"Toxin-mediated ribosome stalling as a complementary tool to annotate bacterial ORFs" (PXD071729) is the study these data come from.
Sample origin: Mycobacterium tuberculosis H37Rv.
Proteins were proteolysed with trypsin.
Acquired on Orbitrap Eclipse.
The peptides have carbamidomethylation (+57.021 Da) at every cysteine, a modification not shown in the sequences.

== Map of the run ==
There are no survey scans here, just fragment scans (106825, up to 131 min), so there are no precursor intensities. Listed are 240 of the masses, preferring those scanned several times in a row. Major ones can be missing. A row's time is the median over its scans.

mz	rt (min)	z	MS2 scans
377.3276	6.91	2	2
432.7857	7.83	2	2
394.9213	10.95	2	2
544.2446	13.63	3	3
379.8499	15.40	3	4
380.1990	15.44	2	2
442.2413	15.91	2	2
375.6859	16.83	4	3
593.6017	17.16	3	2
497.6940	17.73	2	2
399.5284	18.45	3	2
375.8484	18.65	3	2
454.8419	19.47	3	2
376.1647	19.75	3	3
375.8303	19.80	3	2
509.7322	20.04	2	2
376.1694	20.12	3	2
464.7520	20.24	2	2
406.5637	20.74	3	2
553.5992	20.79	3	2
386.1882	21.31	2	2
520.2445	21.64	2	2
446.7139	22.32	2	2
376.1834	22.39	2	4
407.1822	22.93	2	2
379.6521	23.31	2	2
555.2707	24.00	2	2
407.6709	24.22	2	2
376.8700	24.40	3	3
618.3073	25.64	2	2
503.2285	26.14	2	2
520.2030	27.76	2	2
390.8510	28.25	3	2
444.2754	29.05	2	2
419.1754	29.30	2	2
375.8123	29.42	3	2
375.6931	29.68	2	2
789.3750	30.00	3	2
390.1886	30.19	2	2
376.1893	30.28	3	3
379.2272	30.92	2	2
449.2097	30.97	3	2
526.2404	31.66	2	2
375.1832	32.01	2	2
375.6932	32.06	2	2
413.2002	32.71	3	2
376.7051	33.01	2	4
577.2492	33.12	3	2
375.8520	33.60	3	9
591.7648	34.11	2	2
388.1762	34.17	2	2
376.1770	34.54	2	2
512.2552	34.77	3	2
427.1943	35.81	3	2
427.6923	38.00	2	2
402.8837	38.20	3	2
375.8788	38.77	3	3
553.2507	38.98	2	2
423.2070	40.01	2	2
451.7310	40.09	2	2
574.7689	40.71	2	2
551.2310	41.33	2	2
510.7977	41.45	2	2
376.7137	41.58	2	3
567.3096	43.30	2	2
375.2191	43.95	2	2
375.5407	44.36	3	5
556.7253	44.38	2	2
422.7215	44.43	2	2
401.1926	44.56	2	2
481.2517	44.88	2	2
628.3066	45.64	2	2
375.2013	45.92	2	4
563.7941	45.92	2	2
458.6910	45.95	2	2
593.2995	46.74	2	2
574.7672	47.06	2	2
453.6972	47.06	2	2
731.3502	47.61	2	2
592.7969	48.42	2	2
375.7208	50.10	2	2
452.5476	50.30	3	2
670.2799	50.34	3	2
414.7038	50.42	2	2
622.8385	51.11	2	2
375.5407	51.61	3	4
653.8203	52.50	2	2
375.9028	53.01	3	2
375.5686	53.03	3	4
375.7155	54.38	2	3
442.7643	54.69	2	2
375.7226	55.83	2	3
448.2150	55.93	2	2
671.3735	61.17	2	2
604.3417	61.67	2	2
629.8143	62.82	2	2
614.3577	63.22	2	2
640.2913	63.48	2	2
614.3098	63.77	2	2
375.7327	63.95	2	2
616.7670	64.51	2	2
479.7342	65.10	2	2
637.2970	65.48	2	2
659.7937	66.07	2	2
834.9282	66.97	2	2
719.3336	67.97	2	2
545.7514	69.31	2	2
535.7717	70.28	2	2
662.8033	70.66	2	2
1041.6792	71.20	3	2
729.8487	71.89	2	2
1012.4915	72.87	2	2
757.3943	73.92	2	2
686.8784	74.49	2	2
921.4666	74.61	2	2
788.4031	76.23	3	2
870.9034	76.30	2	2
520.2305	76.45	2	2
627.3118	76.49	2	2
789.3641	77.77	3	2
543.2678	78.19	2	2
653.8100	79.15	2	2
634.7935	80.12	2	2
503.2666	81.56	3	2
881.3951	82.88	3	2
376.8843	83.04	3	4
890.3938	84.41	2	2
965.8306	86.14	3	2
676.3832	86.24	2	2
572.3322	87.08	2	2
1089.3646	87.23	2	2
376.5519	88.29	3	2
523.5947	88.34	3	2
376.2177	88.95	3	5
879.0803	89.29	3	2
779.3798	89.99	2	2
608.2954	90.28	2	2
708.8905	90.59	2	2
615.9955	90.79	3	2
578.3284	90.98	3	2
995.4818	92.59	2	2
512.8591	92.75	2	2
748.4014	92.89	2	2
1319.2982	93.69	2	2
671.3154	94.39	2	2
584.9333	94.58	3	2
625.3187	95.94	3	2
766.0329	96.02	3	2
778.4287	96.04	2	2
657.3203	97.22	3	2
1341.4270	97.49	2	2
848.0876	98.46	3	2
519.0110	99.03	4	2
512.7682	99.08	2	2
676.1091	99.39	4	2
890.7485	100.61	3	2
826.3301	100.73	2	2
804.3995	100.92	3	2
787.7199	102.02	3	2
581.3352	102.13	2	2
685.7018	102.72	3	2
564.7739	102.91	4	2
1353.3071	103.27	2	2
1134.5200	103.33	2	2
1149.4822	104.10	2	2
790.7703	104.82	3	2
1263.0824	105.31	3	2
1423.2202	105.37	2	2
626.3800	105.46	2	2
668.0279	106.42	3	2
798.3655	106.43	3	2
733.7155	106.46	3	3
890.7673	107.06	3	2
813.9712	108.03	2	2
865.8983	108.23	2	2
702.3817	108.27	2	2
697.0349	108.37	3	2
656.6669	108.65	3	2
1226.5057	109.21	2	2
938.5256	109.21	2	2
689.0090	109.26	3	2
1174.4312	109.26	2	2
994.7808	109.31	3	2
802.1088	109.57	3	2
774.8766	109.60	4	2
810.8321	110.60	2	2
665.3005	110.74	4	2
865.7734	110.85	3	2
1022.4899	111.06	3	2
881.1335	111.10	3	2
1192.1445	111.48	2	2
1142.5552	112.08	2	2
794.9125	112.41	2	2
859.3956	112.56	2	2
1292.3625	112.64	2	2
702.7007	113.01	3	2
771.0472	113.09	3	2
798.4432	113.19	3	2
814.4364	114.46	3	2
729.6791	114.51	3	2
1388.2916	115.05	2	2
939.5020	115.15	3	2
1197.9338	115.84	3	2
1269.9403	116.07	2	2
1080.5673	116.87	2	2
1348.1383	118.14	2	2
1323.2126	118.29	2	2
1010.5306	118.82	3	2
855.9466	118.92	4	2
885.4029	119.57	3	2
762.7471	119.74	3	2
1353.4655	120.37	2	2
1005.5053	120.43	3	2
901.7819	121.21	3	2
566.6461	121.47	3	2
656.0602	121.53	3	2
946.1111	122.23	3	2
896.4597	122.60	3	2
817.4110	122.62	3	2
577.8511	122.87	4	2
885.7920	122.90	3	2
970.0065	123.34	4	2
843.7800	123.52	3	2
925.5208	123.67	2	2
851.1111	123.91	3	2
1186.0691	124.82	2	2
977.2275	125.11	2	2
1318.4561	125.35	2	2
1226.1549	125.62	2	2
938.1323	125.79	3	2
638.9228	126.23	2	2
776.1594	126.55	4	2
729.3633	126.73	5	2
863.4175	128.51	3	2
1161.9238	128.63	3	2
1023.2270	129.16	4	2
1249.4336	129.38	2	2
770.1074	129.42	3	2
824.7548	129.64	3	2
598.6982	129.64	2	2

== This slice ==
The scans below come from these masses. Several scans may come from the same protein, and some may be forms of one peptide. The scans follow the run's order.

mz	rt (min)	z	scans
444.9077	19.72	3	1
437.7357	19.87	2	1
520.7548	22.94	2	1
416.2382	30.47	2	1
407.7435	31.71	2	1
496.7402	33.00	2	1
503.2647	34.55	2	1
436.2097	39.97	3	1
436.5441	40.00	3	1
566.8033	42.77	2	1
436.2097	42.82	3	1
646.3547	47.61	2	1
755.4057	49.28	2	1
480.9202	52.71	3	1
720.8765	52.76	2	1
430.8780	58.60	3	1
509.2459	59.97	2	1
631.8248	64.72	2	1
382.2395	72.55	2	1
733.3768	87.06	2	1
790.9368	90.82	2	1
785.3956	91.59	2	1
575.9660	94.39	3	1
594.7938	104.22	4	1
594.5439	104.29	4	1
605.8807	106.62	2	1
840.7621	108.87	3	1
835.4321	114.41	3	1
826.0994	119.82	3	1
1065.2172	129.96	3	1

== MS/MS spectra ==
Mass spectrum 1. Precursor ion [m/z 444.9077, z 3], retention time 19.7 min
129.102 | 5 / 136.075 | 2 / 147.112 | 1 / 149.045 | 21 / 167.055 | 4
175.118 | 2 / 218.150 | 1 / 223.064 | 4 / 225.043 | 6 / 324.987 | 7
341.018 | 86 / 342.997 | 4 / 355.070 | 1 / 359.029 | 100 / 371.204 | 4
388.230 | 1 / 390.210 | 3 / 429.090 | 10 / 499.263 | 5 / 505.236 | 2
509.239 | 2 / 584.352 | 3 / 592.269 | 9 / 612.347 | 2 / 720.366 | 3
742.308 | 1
Peak labels: none
Peptide: no peptide assigned
Part of the spectrum fits: RVDQLKSDQSR (3+, m/z 444.57): 175.118 -> y1, 371.204 -> b3, 390.210 -> y3, 499.263 -> b4, 505.236 -> y4, 592.269 -> y5, 612.347 -> b5, 720.366 -> y6

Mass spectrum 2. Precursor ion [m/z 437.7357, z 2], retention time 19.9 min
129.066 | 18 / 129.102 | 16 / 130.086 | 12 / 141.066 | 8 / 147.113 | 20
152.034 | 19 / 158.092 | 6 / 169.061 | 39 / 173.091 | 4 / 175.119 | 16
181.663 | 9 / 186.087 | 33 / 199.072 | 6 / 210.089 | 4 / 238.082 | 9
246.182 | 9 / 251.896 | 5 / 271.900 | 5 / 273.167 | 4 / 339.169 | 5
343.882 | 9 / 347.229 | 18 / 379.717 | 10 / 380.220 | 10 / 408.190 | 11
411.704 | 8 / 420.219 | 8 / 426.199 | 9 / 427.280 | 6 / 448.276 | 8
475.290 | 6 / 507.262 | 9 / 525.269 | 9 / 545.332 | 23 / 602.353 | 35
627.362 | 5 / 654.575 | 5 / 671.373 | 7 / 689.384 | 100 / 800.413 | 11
Peak labels: 147.113 -> y1 +K, 246.182 -> y2 +V, 347.229 -> y3 +T, 448.276 -> y4 +T, 545.332 -> y5 +P, 273.167 -> y5(2+), 602.353 -> y6 +G, 689.384 -> y7 +S, 186.087 -> b2 +GQ, 129.102 -> y1-H2O, 130.086 -> y1-NH3, 671.373 -> y7-H2O, 800.413 -> y8-NH3, 169.061 -> b2-NH3, 158.092 -> a2
Peptide: GQSGPTTVK - 99%
From: Probable lipoprotein aminopeptidase LpqL (lpqL, P96264)

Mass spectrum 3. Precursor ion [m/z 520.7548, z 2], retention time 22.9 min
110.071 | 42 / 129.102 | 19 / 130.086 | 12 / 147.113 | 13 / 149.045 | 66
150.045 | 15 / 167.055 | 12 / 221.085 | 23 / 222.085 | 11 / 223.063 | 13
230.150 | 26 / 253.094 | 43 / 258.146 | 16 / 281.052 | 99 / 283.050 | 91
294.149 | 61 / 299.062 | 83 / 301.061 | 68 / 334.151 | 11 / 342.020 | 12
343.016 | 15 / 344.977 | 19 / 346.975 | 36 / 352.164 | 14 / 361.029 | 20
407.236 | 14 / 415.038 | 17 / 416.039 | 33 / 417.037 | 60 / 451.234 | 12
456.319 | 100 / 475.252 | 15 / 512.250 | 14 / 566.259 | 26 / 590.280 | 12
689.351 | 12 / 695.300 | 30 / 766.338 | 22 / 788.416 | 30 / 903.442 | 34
Peak labels: 147.113 -> y1 +K, 475.252 -> y4 +EAQ, 590.280 -> y5 +D, 689.351 -> y6 +V, 788.416 -> y7 +V, 903.442 -> y8 +D, 253.094 -> b2 +HD, 352.164 -> b3 +V, 451.234 -> b4 +V, 566.259 -> b5 +D, 695.300 -> b6 +E, 766.338 -> b7 +A, 129.102 -> y1-H2O, 130.086 -> y1-NH3, 258.146 -> y2-NH3, 334.151 -> b3-H2O, 110.071 -> Imm-H
Peptide: HDVVDEAQK - 99%
From: PPE family C-terminal domain-containing protein (Rv0387c, L0T6I4)

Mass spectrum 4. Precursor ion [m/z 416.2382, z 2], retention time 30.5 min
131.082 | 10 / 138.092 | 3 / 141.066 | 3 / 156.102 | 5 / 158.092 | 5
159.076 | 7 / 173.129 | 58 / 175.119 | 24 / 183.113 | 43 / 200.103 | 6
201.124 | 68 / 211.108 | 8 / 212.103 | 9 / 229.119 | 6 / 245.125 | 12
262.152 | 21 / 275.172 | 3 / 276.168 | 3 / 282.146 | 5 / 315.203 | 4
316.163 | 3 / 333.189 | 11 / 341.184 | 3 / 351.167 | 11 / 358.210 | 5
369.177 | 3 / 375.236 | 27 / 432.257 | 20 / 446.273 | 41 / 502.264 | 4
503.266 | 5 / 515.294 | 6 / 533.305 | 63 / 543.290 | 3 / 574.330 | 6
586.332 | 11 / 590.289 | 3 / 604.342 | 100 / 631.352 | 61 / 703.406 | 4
Peak labels: 175.119 -> y1 +R, 262.152 -> y2 +S, 375.236 -> y3 +I, 446.273 -> y4 +A, 533.305 -> y5 +S, 604.342 -> y6 +A, 158.092 -> y1-NH3, 245.125 -> y2-NH3, 358.210 -> y3-NH3, 515.294 -> y5-H2O, 586.332 -> y6-H2O, 211.108 -> b2-NH3, 282.146 -> b3-NH3, 369.177 -> b4-NH3, 131.082 -> internal AS-CO, 141.066 -> internal AS-H2O, 159.076 -> internal AS, 173.129 -> internal IS-CO, 183.113 -> internal IS-H2O, 201.124 -> internal IS
Peptide: INASAISR - 55% or IANSAISR - 20% or anything else - 25%
The peaks leave doubt about the order of one residue pair.

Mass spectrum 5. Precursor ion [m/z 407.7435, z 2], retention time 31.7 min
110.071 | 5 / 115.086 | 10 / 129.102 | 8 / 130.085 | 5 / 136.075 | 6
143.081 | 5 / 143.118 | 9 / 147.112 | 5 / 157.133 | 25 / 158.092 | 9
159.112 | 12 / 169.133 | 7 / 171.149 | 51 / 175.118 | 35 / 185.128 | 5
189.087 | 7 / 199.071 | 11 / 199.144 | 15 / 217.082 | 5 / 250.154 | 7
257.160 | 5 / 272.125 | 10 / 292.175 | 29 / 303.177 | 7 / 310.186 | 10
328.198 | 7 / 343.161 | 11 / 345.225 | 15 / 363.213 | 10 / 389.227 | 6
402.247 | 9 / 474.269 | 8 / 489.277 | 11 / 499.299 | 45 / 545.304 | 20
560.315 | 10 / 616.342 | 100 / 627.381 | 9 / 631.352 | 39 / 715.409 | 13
Peak labels: 175.118 -> y1 +R, 345.225 -> y3 +AV, 474.269 -> y4 +E, 545.304 -> y5 +A, 616.342 -> y6 +A, 715.409 -> y7 +V, 199.144 -> b2 +VV, 158.092 -> y1-NH3, 257.160 -> y2-NH3, 328.198 -> y3-NH3, 171.149 -> a2, 115.086 -> internal AA-CO, 143.081 -> internal AA, 272.125 -> internal AAE, 343.161 -> internal AAEA
Peptide: VVAAEAVR - 99%
From: Protein Rv2184c (Rv2184c, O53518)

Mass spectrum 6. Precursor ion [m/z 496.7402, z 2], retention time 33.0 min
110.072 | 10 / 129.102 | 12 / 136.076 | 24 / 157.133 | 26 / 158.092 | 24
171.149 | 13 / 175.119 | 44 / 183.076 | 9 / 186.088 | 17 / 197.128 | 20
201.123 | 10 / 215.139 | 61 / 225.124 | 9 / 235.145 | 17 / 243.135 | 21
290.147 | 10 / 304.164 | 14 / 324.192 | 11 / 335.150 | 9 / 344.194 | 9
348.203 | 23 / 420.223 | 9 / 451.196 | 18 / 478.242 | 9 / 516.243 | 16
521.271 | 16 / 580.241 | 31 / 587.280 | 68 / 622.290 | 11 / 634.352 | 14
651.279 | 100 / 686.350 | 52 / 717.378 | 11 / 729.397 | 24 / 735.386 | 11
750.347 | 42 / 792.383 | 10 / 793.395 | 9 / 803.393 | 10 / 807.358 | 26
Peak labels: 175.119 -> y1 +R, 304.164 -> y2 +E, 451.196 -> y3 +M(+15.99), 580.241 -> y4 +E, 651.279 -> y5 +A, 750.347 -> y6 +V, 243.135 -> b2 +EL, 158.092 -> y1-NH3, 516.243 -> y4-CH4SO, 587.280 -> y5-CH4SO, 686.350 -> y6-CH4SO, 225.124 -> b2-H2O, 324.192 -> b3-H2O, 215.139 -> a2
Peptide: ELVAEM(+15.99)ER - 99%
From: Possible transcriptional regulatory protein (Probably TetR-family) (Rv3160c, O53310)

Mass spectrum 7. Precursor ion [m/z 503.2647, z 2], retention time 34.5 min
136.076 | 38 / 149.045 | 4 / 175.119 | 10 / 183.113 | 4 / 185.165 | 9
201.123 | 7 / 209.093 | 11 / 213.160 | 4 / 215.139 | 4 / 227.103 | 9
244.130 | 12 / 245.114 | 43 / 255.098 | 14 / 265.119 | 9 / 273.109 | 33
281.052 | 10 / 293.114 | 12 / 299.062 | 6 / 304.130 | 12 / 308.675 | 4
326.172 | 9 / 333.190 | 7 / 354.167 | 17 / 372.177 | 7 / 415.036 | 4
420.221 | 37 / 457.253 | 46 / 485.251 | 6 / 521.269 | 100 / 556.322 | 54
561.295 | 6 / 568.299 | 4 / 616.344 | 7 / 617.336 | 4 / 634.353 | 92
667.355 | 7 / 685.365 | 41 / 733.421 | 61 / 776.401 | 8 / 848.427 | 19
Peak labels: 175.119 -> y1 +R, 333.190 -> y3 +AS, 420.221 -> y4 +S
Peptide: TARAAGGSASR as its M+1 isotope - 30% or AYGPTRNAR - 5% or anything else - 65%
More than one sequence is compatible with the scan.
From: RNA polymerase sigma factor SigF (sigF, P9WGI3), if the peptide is right

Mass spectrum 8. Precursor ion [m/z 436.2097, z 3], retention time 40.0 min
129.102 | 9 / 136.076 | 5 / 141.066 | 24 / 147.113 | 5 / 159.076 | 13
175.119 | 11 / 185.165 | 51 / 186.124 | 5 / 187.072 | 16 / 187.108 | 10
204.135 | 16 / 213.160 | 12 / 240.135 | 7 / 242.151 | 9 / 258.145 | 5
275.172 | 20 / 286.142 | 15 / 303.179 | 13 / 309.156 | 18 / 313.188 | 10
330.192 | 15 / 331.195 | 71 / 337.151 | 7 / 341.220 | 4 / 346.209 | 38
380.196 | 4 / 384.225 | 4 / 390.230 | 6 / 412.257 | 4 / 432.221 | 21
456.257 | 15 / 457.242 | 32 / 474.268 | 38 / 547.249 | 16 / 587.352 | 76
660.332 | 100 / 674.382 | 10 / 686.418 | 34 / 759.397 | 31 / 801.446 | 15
Peak labels: 147.113 -> y1 +K, 187.108 -> b2 +VS, 129.102 -> y1-H2O
Peptide: VSTDAMM(+15.99)AHLSK - 30% or VSTDAM(+15.99)MAHLSK - 25% or anything else - 45%
The doubt is over which residue is modified.
From: Probable lipoprotein aminopeptidase LpqL (lpqL, P96264), if the peptide is right

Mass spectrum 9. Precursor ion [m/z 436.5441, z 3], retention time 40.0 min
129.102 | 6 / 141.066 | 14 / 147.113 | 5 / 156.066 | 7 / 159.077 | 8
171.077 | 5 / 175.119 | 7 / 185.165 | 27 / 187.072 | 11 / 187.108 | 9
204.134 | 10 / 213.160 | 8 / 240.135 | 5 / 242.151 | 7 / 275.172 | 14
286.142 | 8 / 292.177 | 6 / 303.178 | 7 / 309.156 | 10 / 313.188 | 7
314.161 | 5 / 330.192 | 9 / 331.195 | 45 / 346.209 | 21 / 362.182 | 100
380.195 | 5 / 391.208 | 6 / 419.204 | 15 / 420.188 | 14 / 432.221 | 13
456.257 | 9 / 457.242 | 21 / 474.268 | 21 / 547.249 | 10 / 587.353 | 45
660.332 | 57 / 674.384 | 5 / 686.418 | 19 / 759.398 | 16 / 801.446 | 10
Peak labels: none
Peptide: not identified

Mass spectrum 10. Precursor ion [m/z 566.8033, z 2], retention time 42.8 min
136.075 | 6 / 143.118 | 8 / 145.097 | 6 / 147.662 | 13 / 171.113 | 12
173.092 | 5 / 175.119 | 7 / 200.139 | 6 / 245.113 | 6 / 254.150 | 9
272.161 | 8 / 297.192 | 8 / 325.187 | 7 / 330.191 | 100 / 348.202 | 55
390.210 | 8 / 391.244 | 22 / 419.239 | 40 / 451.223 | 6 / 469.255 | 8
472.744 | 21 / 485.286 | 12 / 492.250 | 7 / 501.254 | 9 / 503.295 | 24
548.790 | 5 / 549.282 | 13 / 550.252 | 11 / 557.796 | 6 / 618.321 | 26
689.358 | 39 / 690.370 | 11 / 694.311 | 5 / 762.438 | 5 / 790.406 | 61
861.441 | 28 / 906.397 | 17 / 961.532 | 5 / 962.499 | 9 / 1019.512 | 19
Peak labels: 175.119 -> y1 +R, 390.210 -> y3 +SQ, 503.295 -> y4 +L, 618.321 -> y5 +D, 689.358 -> y6 +A, 790.406 -> y7 +T, 861.441 -> y8 +A, 962.499 -> y9 +T, 1019.512 -> y10 +G, 171.113 -> b2 +LG, 272.161 -> b3 +T, 485.286 -> y4-H2O, 472.744 -> y9-H2O(2+), 501.254 -> y10-H2O(2+), 254.150 -> b3-H2O, 325.187 -> b4-H2O, 143.118 -> a2, 557.796 -> prec-H2O(2+), 145.097 -> internal TA-CO, 173.092 -> internal TA
Peptide: LGTATADLSQR - 99%
From: RNA polymerase sigma factor SigF (sigF, P9WGI3)

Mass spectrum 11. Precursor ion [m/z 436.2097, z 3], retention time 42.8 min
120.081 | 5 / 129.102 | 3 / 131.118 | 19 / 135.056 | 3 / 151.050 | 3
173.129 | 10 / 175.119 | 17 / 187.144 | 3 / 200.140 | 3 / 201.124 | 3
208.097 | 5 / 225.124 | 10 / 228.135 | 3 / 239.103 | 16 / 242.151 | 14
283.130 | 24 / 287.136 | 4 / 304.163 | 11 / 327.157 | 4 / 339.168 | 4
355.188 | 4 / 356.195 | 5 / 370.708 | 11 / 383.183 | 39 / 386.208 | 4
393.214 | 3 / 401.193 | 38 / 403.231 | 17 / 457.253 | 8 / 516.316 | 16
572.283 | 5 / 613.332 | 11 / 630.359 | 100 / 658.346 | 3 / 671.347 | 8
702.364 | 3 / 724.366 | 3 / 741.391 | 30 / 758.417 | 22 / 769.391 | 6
Peak labels: 702.364 -> y6, 129.102 -> y1-H2O
Peptide: VSTDAMM(+15.99)AHLSK - 55% or anything else - 45%
From: Probable lipoprotein aminopeptidase LpqL (lpqL, P96264), if the peptide is right

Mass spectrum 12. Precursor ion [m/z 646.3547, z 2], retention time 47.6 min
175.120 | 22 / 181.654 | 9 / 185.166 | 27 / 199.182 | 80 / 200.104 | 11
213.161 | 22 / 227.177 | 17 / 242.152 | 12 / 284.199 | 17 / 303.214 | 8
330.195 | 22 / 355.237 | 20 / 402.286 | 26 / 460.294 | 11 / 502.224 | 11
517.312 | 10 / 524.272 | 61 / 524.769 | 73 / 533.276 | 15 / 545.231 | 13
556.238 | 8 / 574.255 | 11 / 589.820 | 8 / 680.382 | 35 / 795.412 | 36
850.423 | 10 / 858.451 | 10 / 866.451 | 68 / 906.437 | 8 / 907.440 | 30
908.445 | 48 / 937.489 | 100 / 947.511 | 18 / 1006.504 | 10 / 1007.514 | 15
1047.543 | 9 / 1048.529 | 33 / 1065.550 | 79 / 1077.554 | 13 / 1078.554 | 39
Peak labels: 175.120 -> y1 +R, 303.214 -> y2 +K, 402.286 -> y3 +V, 517.312 -> y4 +D, 680.382 -> y5 +Y, 795.412 -> y6 +D, 866.451 -> y7 +A, 937.489 -> y8 +A, 1065.550 -> y9 +Q, 533.276 -> y9(2+), 589.820 -> y10(2+) +I, 227.177 -> b2 +LI, 355.237 -> b3 +Q, 1047.543 -> y9-H2O, 1048.529 -> y9-NH3, 524.272 -> y9-H2O(2+), 524.769 -> y9-NH3(2+), 199.182 -> a2, 200.104 -> internal QA, 242.152 -> internal IQ
Peptide: LIQAADYDVKR - 99%
From: ATP-dependent Clp protease ATP-binding subunit ClpX (clpX, P9WPB9)

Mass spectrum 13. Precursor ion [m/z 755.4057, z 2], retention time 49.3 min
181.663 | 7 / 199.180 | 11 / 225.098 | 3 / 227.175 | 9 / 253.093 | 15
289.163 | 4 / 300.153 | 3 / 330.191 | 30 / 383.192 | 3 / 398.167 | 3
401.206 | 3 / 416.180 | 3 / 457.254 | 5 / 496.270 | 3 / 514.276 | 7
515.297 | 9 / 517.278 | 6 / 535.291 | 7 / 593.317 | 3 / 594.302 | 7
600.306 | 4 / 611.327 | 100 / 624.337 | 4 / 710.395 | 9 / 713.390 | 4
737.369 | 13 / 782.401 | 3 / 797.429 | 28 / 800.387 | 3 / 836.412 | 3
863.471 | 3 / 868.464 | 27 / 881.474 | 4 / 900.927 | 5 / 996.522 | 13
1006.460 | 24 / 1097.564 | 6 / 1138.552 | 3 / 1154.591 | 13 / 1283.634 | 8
Peak labels: 289.163 -> y3 +GGR, 514.276 -> y5 +PQ, 611.327 -> y6 +P, 710.395 -> y7 +V, 797.429 -> y8 +S, 868.464 -> y9 +A, 1097.564 -> y11 +TQ, 1154.591 -> y12 +G, 1283.634 -> y13 +E, 227.175 -> b2 +IL, 713.390 -> b7, 594.302 -> y6-NH3, 624.337 -> b6-H2O, 782.401 -> b8-H2O, 881.474 -> b9-H2O, 199.180 -> a2, 300.153 -> internal LEG, 401.206 -> internal LEGT, 416.180 -> internal EGTQ
Peptide: ILEGTQASVPPQGGR - 99%
From: ATP-dependent Clp protease ATP-binding subunit ClpX (clpX, P9WPB9)

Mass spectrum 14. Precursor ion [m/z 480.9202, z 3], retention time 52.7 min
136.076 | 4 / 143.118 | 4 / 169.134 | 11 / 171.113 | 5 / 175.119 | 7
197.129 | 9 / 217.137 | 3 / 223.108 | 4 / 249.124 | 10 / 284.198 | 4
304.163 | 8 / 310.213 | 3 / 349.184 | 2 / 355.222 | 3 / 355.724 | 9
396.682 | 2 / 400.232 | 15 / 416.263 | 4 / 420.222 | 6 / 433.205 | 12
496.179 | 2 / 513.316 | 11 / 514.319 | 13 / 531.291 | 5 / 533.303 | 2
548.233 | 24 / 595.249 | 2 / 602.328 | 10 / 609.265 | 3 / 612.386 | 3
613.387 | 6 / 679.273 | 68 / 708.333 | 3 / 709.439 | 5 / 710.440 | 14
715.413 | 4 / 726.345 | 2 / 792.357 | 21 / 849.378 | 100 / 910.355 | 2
Peak labels: 175.119 -> y1 +R, 416.263 -> y3 +QL, 531.291 -> y4 +D, 602.328 -> y5 +A, 715.413 -> y6 +L, 726.345 -> b7, 420.222 -> b8(2+) +L, 609.265 -> b6-H2O, 708.333 -> b7-H2O
Peptide: SAEHTTVLADQLR - 90%
From: Possible conserved membrane protein (Rv0538, O06404)
Likely also present: IGIMDEER (2+, m/z 481.74): 171.113 -> b2, 284.198 -> b3, 304.163 -> y2, 433.205 -> y3, 548.233 -> y4, 679.273 -> y5, 792.357 -> y6, 849.378 -> y7

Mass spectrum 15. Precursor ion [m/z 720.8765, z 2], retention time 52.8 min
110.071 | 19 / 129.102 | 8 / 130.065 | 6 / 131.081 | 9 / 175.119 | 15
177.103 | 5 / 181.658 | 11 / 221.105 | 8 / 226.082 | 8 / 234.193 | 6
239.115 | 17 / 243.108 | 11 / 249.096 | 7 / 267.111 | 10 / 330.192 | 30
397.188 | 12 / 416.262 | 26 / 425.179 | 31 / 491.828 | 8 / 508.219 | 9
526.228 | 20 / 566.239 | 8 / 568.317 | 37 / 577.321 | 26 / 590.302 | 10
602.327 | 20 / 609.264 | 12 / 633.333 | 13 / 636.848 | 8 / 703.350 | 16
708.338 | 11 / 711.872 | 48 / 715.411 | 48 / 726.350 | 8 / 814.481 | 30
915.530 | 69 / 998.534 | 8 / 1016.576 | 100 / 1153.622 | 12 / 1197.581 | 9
The same neutral mass as scan 14, in a different charge state and at about the same time. Shared peaks include that scan's b7, y1, y3, y5 and y6.
Peak labels: 175.119 -> y1 +R, 416.262 -> y3 +QL, 602.327 -> y5 +AD, 715.411 -> y6 +L, 814.481 -> y7 +V, 915.530 -> y8 +T, 1016.576 -> y9 +T, 577.321 -> y10(2+) +H, 425.179 -> b4, 526.228 -> b5 +T, 726.350 -> b7 +TV, 568.317 -> y10-H2O(2+), 633.333 -> y11-NH3(2+), 508.219 -> b5-H2O, 609.264 -> b6-H2O, 708.338 -> b7-H2O, 131.081 -> a2, 711.872 -> prec-H2O(2+), 221.105 -> internal HT-H2O, 239.115 -> internal HT, 267.111 -> internal EH, 110.071 -> Imm-H
Peptide: SAEHTTVLADQLR - 99%
From: Possible conserved membrane protein (Rv0538, O06404)

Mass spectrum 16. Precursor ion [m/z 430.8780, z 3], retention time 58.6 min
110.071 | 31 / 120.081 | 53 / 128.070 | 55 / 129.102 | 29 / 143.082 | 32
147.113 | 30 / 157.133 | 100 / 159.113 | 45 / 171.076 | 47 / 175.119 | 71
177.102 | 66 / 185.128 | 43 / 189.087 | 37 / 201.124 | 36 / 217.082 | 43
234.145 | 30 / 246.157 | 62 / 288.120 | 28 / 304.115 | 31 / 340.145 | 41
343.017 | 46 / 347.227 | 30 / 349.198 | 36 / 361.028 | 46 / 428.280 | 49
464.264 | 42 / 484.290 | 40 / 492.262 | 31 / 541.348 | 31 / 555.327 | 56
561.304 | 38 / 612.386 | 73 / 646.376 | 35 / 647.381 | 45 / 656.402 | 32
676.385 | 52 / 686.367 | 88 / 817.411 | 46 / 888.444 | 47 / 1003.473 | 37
Peak labels: 147.113 -> y1 +K, 234.145 -> y2 +S, 347.227 -> y3 +L, 484.290 -> y4 +H, 555.327 -> y5 +A, 686.367 -> y6 +M, 817.411 -> y7 +M, 888.444 -> y8 +A, 1003.473 -> y9 +D, 129.102 -> y1-H2O, 159.113 -> a2, 288.120 -> internal TDA, 304.115 -> internal STD, 340.145 -> internal MAH, 110.071 -> Imm-H
Peptide: VSTDAMMAHLSK - 99%
From: Probable lipoprotein aminopeptidase LpqL (lpqL, P96264)

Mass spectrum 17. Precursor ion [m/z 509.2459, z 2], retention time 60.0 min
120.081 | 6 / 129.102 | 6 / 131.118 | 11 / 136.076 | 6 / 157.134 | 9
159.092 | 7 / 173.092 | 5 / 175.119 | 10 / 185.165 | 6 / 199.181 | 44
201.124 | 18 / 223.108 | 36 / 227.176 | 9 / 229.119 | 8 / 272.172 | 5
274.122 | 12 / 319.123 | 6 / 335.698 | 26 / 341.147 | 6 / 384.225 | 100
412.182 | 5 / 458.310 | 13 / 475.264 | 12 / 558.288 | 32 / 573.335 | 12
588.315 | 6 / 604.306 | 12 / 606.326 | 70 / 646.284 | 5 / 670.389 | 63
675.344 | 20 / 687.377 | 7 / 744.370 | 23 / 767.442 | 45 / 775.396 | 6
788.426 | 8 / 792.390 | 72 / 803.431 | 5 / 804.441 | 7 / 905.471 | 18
Peak labels: 558.288 -> y5, 744.370 -> y6 +W, 274.122 -> b2 +LC, 129.102 -> y1-H2O, 201.124 -> y2-NH3, 159.092 -> Imm-W
Peptide: LCWPDQAK - 90%
From: Possible conserved membrane protein (Rv0538, O06404)
Likely also present: SYPPDVLAR (2+, m/z 509.27): 175.119 -> y1, 458.310 -> y4, 573.335 -> y5, 670.389 -> y6, 767.442 -> y7

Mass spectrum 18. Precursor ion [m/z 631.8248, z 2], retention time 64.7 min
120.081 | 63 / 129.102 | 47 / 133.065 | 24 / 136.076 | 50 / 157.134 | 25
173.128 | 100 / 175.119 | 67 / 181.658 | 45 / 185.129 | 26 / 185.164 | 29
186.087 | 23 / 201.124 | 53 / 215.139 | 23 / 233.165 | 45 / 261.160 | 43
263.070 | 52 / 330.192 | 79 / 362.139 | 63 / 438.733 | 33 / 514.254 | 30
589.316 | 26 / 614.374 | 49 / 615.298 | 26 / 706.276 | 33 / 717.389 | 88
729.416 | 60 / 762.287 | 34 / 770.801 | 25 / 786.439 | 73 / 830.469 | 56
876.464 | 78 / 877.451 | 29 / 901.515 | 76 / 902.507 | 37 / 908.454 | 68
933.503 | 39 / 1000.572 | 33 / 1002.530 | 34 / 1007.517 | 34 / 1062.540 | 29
Peak labels: 175.119 -> y1 +R, 717.389 -> y7, 830.469 -> y8 +L, 901.515 -> y9 +A, 1000.572 -> y10 +V, 263.070 -> b2 +M(+15.99)D, 362.139 -> b3 +V
Peptide: M(+15.99)DVALGVAVTDR - 90%
From: Possible conserved membrane protein (Rv0538, O06404)

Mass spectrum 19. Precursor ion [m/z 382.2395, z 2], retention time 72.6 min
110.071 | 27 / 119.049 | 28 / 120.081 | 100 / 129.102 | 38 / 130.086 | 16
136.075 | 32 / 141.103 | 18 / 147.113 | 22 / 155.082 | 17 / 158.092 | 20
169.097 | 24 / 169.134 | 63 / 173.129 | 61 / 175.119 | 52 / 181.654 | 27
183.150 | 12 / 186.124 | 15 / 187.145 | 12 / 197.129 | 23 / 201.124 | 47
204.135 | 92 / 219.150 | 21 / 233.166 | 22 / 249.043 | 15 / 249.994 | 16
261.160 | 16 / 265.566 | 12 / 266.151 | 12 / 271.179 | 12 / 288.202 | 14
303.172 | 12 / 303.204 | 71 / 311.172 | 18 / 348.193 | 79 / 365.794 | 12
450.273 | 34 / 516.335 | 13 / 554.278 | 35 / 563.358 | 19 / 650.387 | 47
Peak labels: 147.113 -> y1 +K, 204.135 -> y2 +G, 303.204 -> y3 +V, 450.273 -> y4 +F, 563.358 -> y5 +L, 650.387 -> y6 +S, 201.124 -> b2 +IS, 129.102 -> y1-H2O, 130.086 -> y1-NH3, 186.124 -> y2-H2O, 173.129 -> a2, 233.166 -> internal LF-CO, 261.160 -> internal LF, 348.193 -> internal SLF, 120.081 -> Imm-F
Peptide: ISLFVGK - 99%
From: Protein Rv2184c (Rv2184c, O53518)

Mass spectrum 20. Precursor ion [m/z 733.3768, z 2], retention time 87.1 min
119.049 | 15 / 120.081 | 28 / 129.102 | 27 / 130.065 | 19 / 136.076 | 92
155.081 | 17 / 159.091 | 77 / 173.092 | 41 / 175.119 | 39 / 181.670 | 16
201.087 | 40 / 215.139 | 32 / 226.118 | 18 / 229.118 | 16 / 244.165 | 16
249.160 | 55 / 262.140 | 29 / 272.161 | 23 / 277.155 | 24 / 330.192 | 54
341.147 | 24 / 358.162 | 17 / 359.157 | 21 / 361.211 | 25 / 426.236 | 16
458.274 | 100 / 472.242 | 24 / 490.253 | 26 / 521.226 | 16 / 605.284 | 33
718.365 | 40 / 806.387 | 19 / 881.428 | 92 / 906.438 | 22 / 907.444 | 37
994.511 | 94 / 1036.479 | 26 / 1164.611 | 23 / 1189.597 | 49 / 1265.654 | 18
Peak labels: 262.140 -> y2 +DK, 361.211 -> y3 +V, 490.253 -> y4 +E, 605.284 -> y5 +D, 718.365 -> y6 +I, 881.428 -> y7 +Y, 994.511 -> y8 +I, 1164.611 -> y10 +GI, 1265.654 -> y11 +T, 201.087 -> b2 +AE, 359.157 -> b4 +TG, 472.242 -> b5 +I, 129.102 -> y1-H2O, 341.147 -> b4-H2O, 173.092 -> a2, 229.118 -> internal ID, 249.160 -> internal IY-CO, 272.161 -> internal TGI, 277.155 -> internal IY, 358.162 -> internal IDE, 521.226 -> internal YIDE, 136.076 -> Imm-Y
Peptide: AETGIIYIDEVDK - 99%
From: ATP-dependent Clp protease ATP-binding subunit ClpX (clpX, P9WPB9)

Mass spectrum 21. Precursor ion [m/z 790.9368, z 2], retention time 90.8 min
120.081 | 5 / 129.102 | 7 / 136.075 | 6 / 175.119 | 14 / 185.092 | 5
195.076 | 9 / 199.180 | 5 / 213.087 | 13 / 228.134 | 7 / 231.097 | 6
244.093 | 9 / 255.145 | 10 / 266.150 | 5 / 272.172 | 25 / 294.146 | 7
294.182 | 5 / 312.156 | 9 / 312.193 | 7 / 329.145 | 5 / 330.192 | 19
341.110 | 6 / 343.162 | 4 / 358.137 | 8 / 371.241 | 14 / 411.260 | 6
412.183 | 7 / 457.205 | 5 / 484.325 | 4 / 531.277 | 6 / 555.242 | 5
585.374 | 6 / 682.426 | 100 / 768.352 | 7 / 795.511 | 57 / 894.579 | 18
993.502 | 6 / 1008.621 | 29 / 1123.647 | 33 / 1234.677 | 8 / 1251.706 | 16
Peak labels: 175.119 -> y1 +R, 272.172 -> y2 +P, 371.241 -> y3 +V, 484.325 -> y4 +I, 585.374 -> y5 +T, 682.426 -> y6 +P, 795.511 -> y7 +L, 894.579 -> y8 +V, 1008.621 -> y9 +N, 1123.647 -> y10 +D, 1251.706 -> y11 +Q, 231.097 -> b2 +ET, 255.145 -> y2-NH3, 1234.677 -> y11-NH3, 213.087 -> b2-H2O, 312.156 -> b3-H2O, 555.242 -> b5-H2O, 768.352 -> b7-H2O, 228.134 -> internal VQ, 244.093 -> internal QD, 294.182 -> internal LPT-H2O, 312.193 -> internal LPT, 329.145 -> internal DNV, 343.162 -> internal VQD, 358.137 -> internal QDN, 411.260 -> internal VLPT, 457.205 -> internal VQDN
Peptide: ETVQDNVLPTIVPR - 99%
From: ATP-dependent Clp protease ATP-binding subunit ClpX (clpX, P9WPB9)

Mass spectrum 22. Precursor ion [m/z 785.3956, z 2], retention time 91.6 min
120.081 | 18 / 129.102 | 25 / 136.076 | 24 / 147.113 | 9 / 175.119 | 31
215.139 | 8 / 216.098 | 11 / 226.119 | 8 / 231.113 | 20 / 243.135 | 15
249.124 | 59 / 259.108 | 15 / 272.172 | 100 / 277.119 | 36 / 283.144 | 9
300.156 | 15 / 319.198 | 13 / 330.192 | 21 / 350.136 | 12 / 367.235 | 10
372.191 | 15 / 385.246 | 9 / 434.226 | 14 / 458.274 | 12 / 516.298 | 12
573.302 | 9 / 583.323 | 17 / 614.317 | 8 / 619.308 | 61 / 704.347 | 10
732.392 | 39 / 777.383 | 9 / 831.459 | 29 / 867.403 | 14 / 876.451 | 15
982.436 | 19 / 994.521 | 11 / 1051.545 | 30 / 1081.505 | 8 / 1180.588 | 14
Peak labels: 147.113 -> y1 +K, 319.198 -> y3 +TA, 434.226 -> y4 +D, 619.308 -> y6 +GQ, 732.392 -> y7 +I, 831.459 -> y8 +V, 994.521 -> y9 +Y, 1051.545 -> y10 +G, 1180.588 -> y11 +E, 277.119 -> b2 +EF, 129.102 -> y1-H2O, 259.108 -> b2-H2O, 372.191 -> b3-H2O, 249.124 -> a2, 215.139 -> internal LE-CO, 243.135 -> internal LE, 300.156 -> internal LEG, 350.136 -> internal EGY, 120.081 -> Imm-F, 136.076 -> Imm-Y
Peptide: EFLEGYVIGQDTAK - 99%
From: ATP-dependent Clp protease ATP-binding subunit ClpX (clpX, P9WPB9)
Likely also present: KAGEVEYVPSSEVDYMDVSPR (3+, m/z 786.37): 175.119 -> y1, 272.172 -> y2, 458.274 -> y4, 573.302 -> y5, 614.317 -> b6, 777.383 -> b7, 867.403 -> y7, 876.451 -> b8, 982.436 -> y8, 1081.505 -> y9

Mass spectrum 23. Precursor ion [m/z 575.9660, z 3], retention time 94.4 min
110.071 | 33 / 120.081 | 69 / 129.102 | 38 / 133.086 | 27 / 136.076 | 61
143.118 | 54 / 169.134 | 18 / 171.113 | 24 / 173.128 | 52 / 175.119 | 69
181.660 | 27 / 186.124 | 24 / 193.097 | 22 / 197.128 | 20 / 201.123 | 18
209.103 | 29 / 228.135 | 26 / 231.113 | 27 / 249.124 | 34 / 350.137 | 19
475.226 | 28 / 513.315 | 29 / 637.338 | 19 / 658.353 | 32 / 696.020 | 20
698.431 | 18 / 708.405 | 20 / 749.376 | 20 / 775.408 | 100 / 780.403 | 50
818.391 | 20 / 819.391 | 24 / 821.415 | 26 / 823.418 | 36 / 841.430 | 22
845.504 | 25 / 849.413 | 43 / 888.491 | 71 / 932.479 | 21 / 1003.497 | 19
Peak labels: 175.119 -> y1 +R, 775.408 -> y7, 888.491 -> y8 +I, 249.124 -> a2, 350.137 -> internal EGY, 120.081 -> Imm-F, 136.076 -> Imm-Y
Peptide: EFLEGYVIGQDTAKR - 60% or anything else - 40%
From: ATP-dependent Clp protease ATP-binding subunit ClpX (clpX, P9WPB9), if the peptide is right

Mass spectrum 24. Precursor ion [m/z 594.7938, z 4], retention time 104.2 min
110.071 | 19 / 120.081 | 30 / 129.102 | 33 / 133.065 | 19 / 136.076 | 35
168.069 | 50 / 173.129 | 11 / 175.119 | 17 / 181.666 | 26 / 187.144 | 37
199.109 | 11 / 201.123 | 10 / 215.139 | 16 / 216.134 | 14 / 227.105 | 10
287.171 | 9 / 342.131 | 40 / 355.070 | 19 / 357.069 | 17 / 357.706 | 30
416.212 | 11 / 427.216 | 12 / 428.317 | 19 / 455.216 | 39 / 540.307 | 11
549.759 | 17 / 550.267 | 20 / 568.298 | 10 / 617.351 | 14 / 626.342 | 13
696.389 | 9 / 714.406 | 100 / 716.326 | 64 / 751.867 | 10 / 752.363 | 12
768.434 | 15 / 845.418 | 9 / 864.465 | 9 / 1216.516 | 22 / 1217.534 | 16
Peak labels: 187.144 -> y3(2+) +LIK, 617.351 -> y5 +ED, 714.406 -> y6 +P, 357.706 -> y6(2+), 216.134 -> b2 +SK, 287.171 -> b3 +A, 416.212 -> b4 +E, 549.759 -> b10(2+), 716.326 -> b13(2+) +FAD, 129.102 -> y1-H2O, 696.389 -> y6-H2O, 199.109 -> b2-NH3, 227.105 -> internal PE, 342.131 -> internal PED, 455.216 -> internal PEDL, 568.298 -> internal PEDLI, 110.071 -> Imm-H, 120.081 -> Imm-F
Peptide: SKAEIDTTDHFADVMPEDLIK as its M+1 isotope - 90%
From: ATP-dependent Clp protease ATP-binding subunit ClpX (clpX, P9WPB9)

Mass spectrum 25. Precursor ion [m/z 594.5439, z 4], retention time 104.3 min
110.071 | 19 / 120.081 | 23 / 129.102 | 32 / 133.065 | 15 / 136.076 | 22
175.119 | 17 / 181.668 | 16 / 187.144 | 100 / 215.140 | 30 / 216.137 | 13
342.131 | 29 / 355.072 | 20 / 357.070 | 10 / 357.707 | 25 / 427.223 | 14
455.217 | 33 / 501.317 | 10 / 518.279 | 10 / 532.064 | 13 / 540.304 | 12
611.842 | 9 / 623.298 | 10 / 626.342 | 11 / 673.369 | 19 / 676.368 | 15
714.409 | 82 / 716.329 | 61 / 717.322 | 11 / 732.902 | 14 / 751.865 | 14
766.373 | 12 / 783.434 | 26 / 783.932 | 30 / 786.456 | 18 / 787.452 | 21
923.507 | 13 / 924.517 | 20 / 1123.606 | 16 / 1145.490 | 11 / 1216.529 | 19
Peak labels: 187.144 -> y3(2+) +LIK, 714.409 -> y6 +PED, 357.707 -> y6(2+), 216.137 -> b2 +SK, 623.298 -> b11(2+), 716.329 -> b13(2+) +AD, 129.102 -> y1-H2O, 342.131 -> internal PED, 455.217 -> internal PEDL, 110.071 -> Imm-H, 120.081 -> Imm-F
Peptide: SKAEIDTTDHFADVMPEDLIK - 90%
From: ATP-dependent Clp protease ATP-binding subunit ClpX (clpX, P9WPB9)
Likely also present: TLTLEVAQHLGDNLVR (3+, m/z 593.66): 175.119 -> y1, 215.140 -> b2, 501.317 -> y4, 673.369 -> y6, 786.456 -> y7, 923.507 -> y8

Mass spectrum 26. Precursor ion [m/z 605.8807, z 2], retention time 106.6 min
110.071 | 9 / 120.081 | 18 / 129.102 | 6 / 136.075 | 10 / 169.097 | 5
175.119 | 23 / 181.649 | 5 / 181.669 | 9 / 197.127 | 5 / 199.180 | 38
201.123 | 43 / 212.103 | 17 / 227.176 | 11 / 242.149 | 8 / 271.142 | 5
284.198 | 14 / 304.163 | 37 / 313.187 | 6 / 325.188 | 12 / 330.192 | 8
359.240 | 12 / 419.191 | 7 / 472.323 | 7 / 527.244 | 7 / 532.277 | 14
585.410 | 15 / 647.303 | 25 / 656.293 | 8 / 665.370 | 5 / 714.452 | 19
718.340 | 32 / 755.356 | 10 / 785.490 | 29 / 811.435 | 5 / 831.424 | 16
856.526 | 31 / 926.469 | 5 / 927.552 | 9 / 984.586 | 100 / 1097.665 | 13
Peak labels: 175.119 -> y1 +R, 359.240 -> y3 +AL, 472.323 -> y4 +I, 585.410 -> y5 +L, 714.452 -> y6 +E, 785.490 -> y7 +A, 856.526 -> y8 +A, 927.552 -> y9 +A, 984.586 -> y10 +G, 1097.665 -> y11 +L, 227.176 -> b2 +IL, 284.198 -> b3 +G, 199.180 -> a2, 242.149 -> internal LGA, 271.142 -> internal GAAA, 313.187 -> internal LGAA
Peptide: ILGAAAELIALR - 99%
From: Possible transcriptional regulatory protein (Probably TetR-family) (Rv3160c, O53310)
Likely also present: DIPNISDEVLADLDER (3+, m/z 605.30): 304.163 -> y2, 419.191 -> y3, 647.303 -> y5, 718.340 -> y6, 755.356 -> b7, 831.424 -> y7

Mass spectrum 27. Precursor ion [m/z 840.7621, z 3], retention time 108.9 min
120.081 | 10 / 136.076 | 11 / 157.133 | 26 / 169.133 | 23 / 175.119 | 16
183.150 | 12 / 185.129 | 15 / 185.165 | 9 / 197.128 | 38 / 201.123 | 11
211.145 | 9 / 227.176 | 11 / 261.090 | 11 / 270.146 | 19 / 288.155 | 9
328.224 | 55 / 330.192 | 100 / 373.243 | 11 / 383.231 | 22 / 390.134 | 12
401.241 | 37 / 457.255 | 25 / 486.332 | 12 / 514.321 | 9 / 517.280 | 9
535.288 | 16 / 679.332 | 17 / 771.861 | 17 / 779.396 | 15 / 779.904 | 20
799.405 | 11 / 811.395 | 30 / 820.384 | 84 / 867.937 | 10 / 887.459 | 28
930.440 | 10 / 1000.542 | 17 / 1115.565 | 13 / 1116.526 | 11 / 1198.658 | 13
Peak labels: 887.459 -> y8, 1000.542 -> y9 +I, 1115.565 -> y10 +D, 811.395 -> y14(2+), 867.937 -> y15(2+) +L, 185.129 -> b2 +AI, 201.123 -> y2-NH3, 779.396 -> y14-CH4SO(2+), 157.133 -> a2, 136.076 -> Imm-Y, 779.904 -> y14-CH4SO(2+) iso1
Peptide: AIMEEVLLPVM(+15.99)YDIPSRDDVAK - 90%
From: ATP-dependent Clp protease ATP-binding subunit ClpX (clpX, P9WPB9)

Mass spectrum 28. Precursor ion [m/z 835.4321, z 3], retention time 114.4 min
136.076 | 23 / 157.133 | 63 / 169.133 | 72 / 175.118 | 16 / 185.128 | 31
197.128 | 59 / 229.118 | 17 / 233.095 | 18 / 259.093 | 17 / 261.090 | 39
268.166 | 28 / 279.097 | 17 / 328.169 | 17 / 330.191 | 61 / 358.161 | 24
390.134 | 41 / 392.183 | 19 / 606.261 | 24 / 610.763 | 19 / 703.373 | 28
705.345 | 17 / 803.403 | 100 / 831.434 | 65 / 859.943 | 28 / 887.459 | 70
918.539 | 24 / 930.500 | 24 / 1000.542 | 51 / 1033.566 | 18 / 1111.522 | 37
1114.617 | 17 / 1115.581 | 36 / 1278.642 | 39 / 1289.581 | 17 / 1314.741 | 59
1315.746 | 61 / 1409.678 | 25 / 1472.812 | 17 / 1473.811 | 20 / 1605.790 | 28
Compared with scan 27, the neutral mass is about 15.99 Da lighter. The peaks in common include scan 27's b2, y8, y9 and y10. Moved by the same mass, divided by the ion's charge: that scan's y14(2+) to 803.403, y15(2+) to 859.943.
Peak labels: 703.373 -> y6, 887.459 -> y8 +PS, 1000.542 -> y9 +I, 1115.581 -> y10 +D, 1278.642 -> y11 +Y, 1409.678 -> y12 +M, 705.345 -> y12(2+), 1605.790 -> y14 +PV, 803.403 -> y14(2+), 859.943 -> y15(2+) +L, 185.128 -> b2 +AI, 157.133 -> a2, 328.169 -> internal PVM, 358.161 -> internal EEV, 390.134 -> internal MEE, 392.183 -> internal YDI, 606.261 -> internal PVMYD, 136.076 -> Imm-Y
Peptide: AIMEEVLLPVMYDIPSRDDVAK - 90%
From: ATP-dependent Clp protease ATP-binding subunit ClpX (clpX, P9WPB9)

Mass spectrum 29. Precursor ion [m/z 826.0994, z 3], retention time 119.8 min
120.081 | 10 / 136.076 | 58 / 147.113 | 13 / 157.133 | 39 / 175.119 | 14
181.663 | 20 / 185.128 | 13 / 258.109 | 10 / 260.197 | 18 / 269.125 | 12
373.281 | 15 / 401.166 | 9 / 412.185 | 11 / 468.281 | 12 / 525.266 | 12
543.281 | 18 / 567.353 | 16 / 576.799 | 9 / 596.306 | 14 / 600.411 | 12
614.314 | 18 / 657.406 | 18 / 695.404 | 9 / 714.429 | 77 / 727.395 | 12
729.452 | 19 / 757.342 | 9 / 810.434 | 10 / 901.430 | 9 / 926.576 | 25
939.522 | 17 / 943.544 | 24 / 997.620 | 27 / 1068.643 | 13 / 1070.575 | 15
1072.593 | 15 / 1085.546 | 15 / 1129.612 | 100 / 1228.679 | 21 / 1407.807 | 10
Peak labels: 147.113 -> y1 +K, 260.197 -> y2 +L, 373.281 -> y3 +L, 600.411 -> y5 +NI, 729.452 -> y6 +E, 943.544 -> y8 +DV, 1072.593 -> y9 +E, 1129.612 -> y10 +G, 1228.679 -> y11 +V, 185.128 -> b2 +AI, 543.281 -> b6, 614.314 -> b7 +A, 727.395 -> b8 +L, 1085.546 -> b12, 525.266 -> b6-H2O, 596.306 -> b7-H2O, 810.434 -> b9-H2O, 157.133 -> a2, 258.109 -> internal ADA, 401.166 -> internal VGED, 136.076 -> Imm-Y
Peptide: AIADATALTEAGYVGEDVENILLK - 99%
From: ATP-dependent Clp protease ATP-binding subunit ClpX (clpX, P9WPB9)

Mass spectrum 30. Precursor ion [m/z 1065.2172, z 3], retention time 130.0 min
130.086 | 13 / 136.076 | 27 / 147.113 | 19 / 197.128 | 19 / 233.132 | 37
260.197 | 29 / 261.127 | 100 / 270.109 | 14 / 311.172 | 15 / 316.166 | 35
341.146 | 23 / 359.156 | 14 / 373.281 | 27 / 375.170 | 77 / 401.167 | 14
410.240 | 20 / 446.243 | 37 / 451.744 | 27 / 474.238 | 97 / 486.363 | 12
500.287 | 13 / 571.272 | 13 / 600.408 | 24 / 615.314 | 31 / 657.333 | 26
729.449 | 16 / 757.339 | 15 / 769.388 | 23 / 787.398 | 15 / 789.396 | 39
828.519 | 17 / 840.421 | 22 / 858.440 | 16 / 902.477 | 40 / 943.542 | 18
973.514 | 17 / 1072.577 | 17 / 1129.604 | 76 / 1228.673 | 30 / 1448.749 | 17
Against scan 29, the neutral mass is about 717.35 Da heavier. Recurring here: scan 29's y2, y3, y5, y6, y8, y9, y10 and y11. Shifted by that mass: that scan's b2 to 902.477 (b8 here).
Peak labels: 147.113 -> y1 +K, 260.197 -> y2 +L, 373.281 -> y3 +L, 486.363 -> y4 +I, 600.408 -> y5 +N, 729.449 -> y6 +E, 828.519 -> y7 +V, 943.542 -> y8 +D, 1072.577 -> y9 +E, 1129.604 -> y10 +G, 1228.673 -> y11 +V, 1448.749 -> y13 +GY, 261.127 -> b2 +M(+15.99)L, 375.170 -> b3 +N, 474.238 -> b4 +V, 789.396 -> b7 +PFA, 902.477 -> b8 +I, 973.514 -> b9 +A, 130.086 -> y1-NH3, 197.128 -> b2-CH4SO, 311.172 -> b3-CH4SO, 410.240 -> b4-CH4SO, 233.132 -> a2, 446.243 -> a4, 316.166 -> internal PFA, 359.156 -> internal ADAT, 401.167 -> internal VGED, 500.287 -> internal PFAIA, 615.314 -> internal PFAIAD, 136.076 -> Imm-Y
Peptide: M(+15.99)LNVPFAIADATALTEAGYVGEDVENILLK - 99%
From: ATP-dependent Clp protease ATP-binding subunit ClpX (clpX, P9WPB9)

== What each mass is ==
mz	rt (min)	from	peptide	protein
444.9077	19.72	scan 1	unknown	-
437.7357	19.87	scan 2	GQSGPTTVK	lpqL
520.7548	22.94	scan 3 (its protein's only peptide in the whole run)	HDVVDEAQK	PPE family C-terminal domain-containing protein (L0T6I4) (rests on one peptide)
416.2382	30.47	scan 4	INASAISR (uncertain)	-
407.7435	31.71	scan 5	VVAAEAVR	Rv2184c
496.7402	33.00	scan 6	ELVAEM(+15.99)ER	Possible transcriptional regulatory protein (Probably TetR-family) (O53310)
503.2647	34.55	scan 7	TARAAGGSASR as its M+1 isotope (only a guess)	sigF, if the peptide is right
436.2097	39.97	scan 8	VSTDAMM(+15.99)AHLSK (only a guess)	lpqL, if the peptide is right
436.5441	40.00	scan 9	unknown	-
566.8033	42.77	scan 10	LGTATADLSQR	sigF
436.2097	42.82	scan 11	VSTDAMM(+15.99)AHLSK (uncertain)	lpqL, if the peptide is right
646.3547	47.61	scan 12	LIQAADYDVKR	clpX
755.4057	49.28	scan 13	ILEGTQASVPPQGGR	clpX
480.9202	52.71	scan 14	SAEHTTVLADQLR	Possible conserved membrane protein (O06404)
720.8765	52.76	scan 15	SAEHTTVLADQLR	Possible conserved membrane protein (O06404)
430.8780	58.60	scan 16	VSTDAMMAHLSK	lpqL
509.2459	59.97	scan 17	LCWPDQAK	Possible conserved membrane protein (O06404)
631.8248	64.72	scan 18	M(+15.99)DVALGVAVTDR	Possible conserved membrane protein (O06404)
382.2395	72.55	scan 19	ISLFVGK	Rv2184c
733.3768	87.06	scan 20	AETGIIYIDEVDK	clpX
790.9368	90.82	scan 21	ETVQDNVLPTIVPR	clpX
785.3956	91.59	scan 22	EFLEGYVIGQDTAK	clpX
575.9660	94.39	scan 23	EFLEGYVIGQDTAKR (uncertain)	clpX, if the peptide is right
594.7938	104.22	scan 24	SKAEIDTTDHFADVMPEDLIK as its M+1 isotope	clpX
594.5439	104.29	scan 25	SKAEIDTTDHFADVMPEDLIK	clpX
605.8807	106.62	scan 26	ILGAAAELIALR	Possible transcriptional regulatory protein (Probably TetR-family) (O53310)
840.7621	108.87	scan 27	AIMEEVLLPVM(+15.99)YDIPSRDDVAK	clpX
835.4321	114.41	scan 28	AIMEEVLLPVMYDIPSRDDVAK	clpX
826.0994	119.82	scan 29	AIADATALTEAGYVGEDVENILLK	clpX
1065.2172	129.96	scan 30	M(+15.99)LNVPFAIADATALTEAGYVGEDVENILLK	clpX

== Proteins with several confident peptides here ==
- Scans 2 and 16: 2 peptides of Probable lipoprotein aminopeptidase LpqL (lpqL, P96264). These scans cover residues 52-63 and 232-240 of its 500 residues. Scans 8 and 11 may belong here too.
- Scans 5 and 19: 2 peptides of Protein Rv2184c (Rv2184c, O53518). These scans cover residues 12-18 and 230-237 of its 420 residues.
- Scans 6 and 26: 2 peptides of Possible transcriptional regulatory protein (Probably TetR-family) (Rv3160c, O53310). These scans cover residues 15-26 and 124-131 of its 213 residues.
- Scans 12, 13, 20, 21, 22, 24, 25, 27, 28, 29 and 30: 9 peptides of ATP-dependent Clp protease ATP-binding subunit ClpX (clpX, P9WPB9). These scans cover residues 69-82, 137-190, 216-230, 277-297, 374-395 and 401-414 of its 426 residues. Scan 23 may belong here too.
- Scans 14, 15, 17 and 18: 3 peptides of Possible conserved membrane protein (Rv0538, O06404). These scans cover residues 1-12, 66-73 and 171-183 of its 548 residues.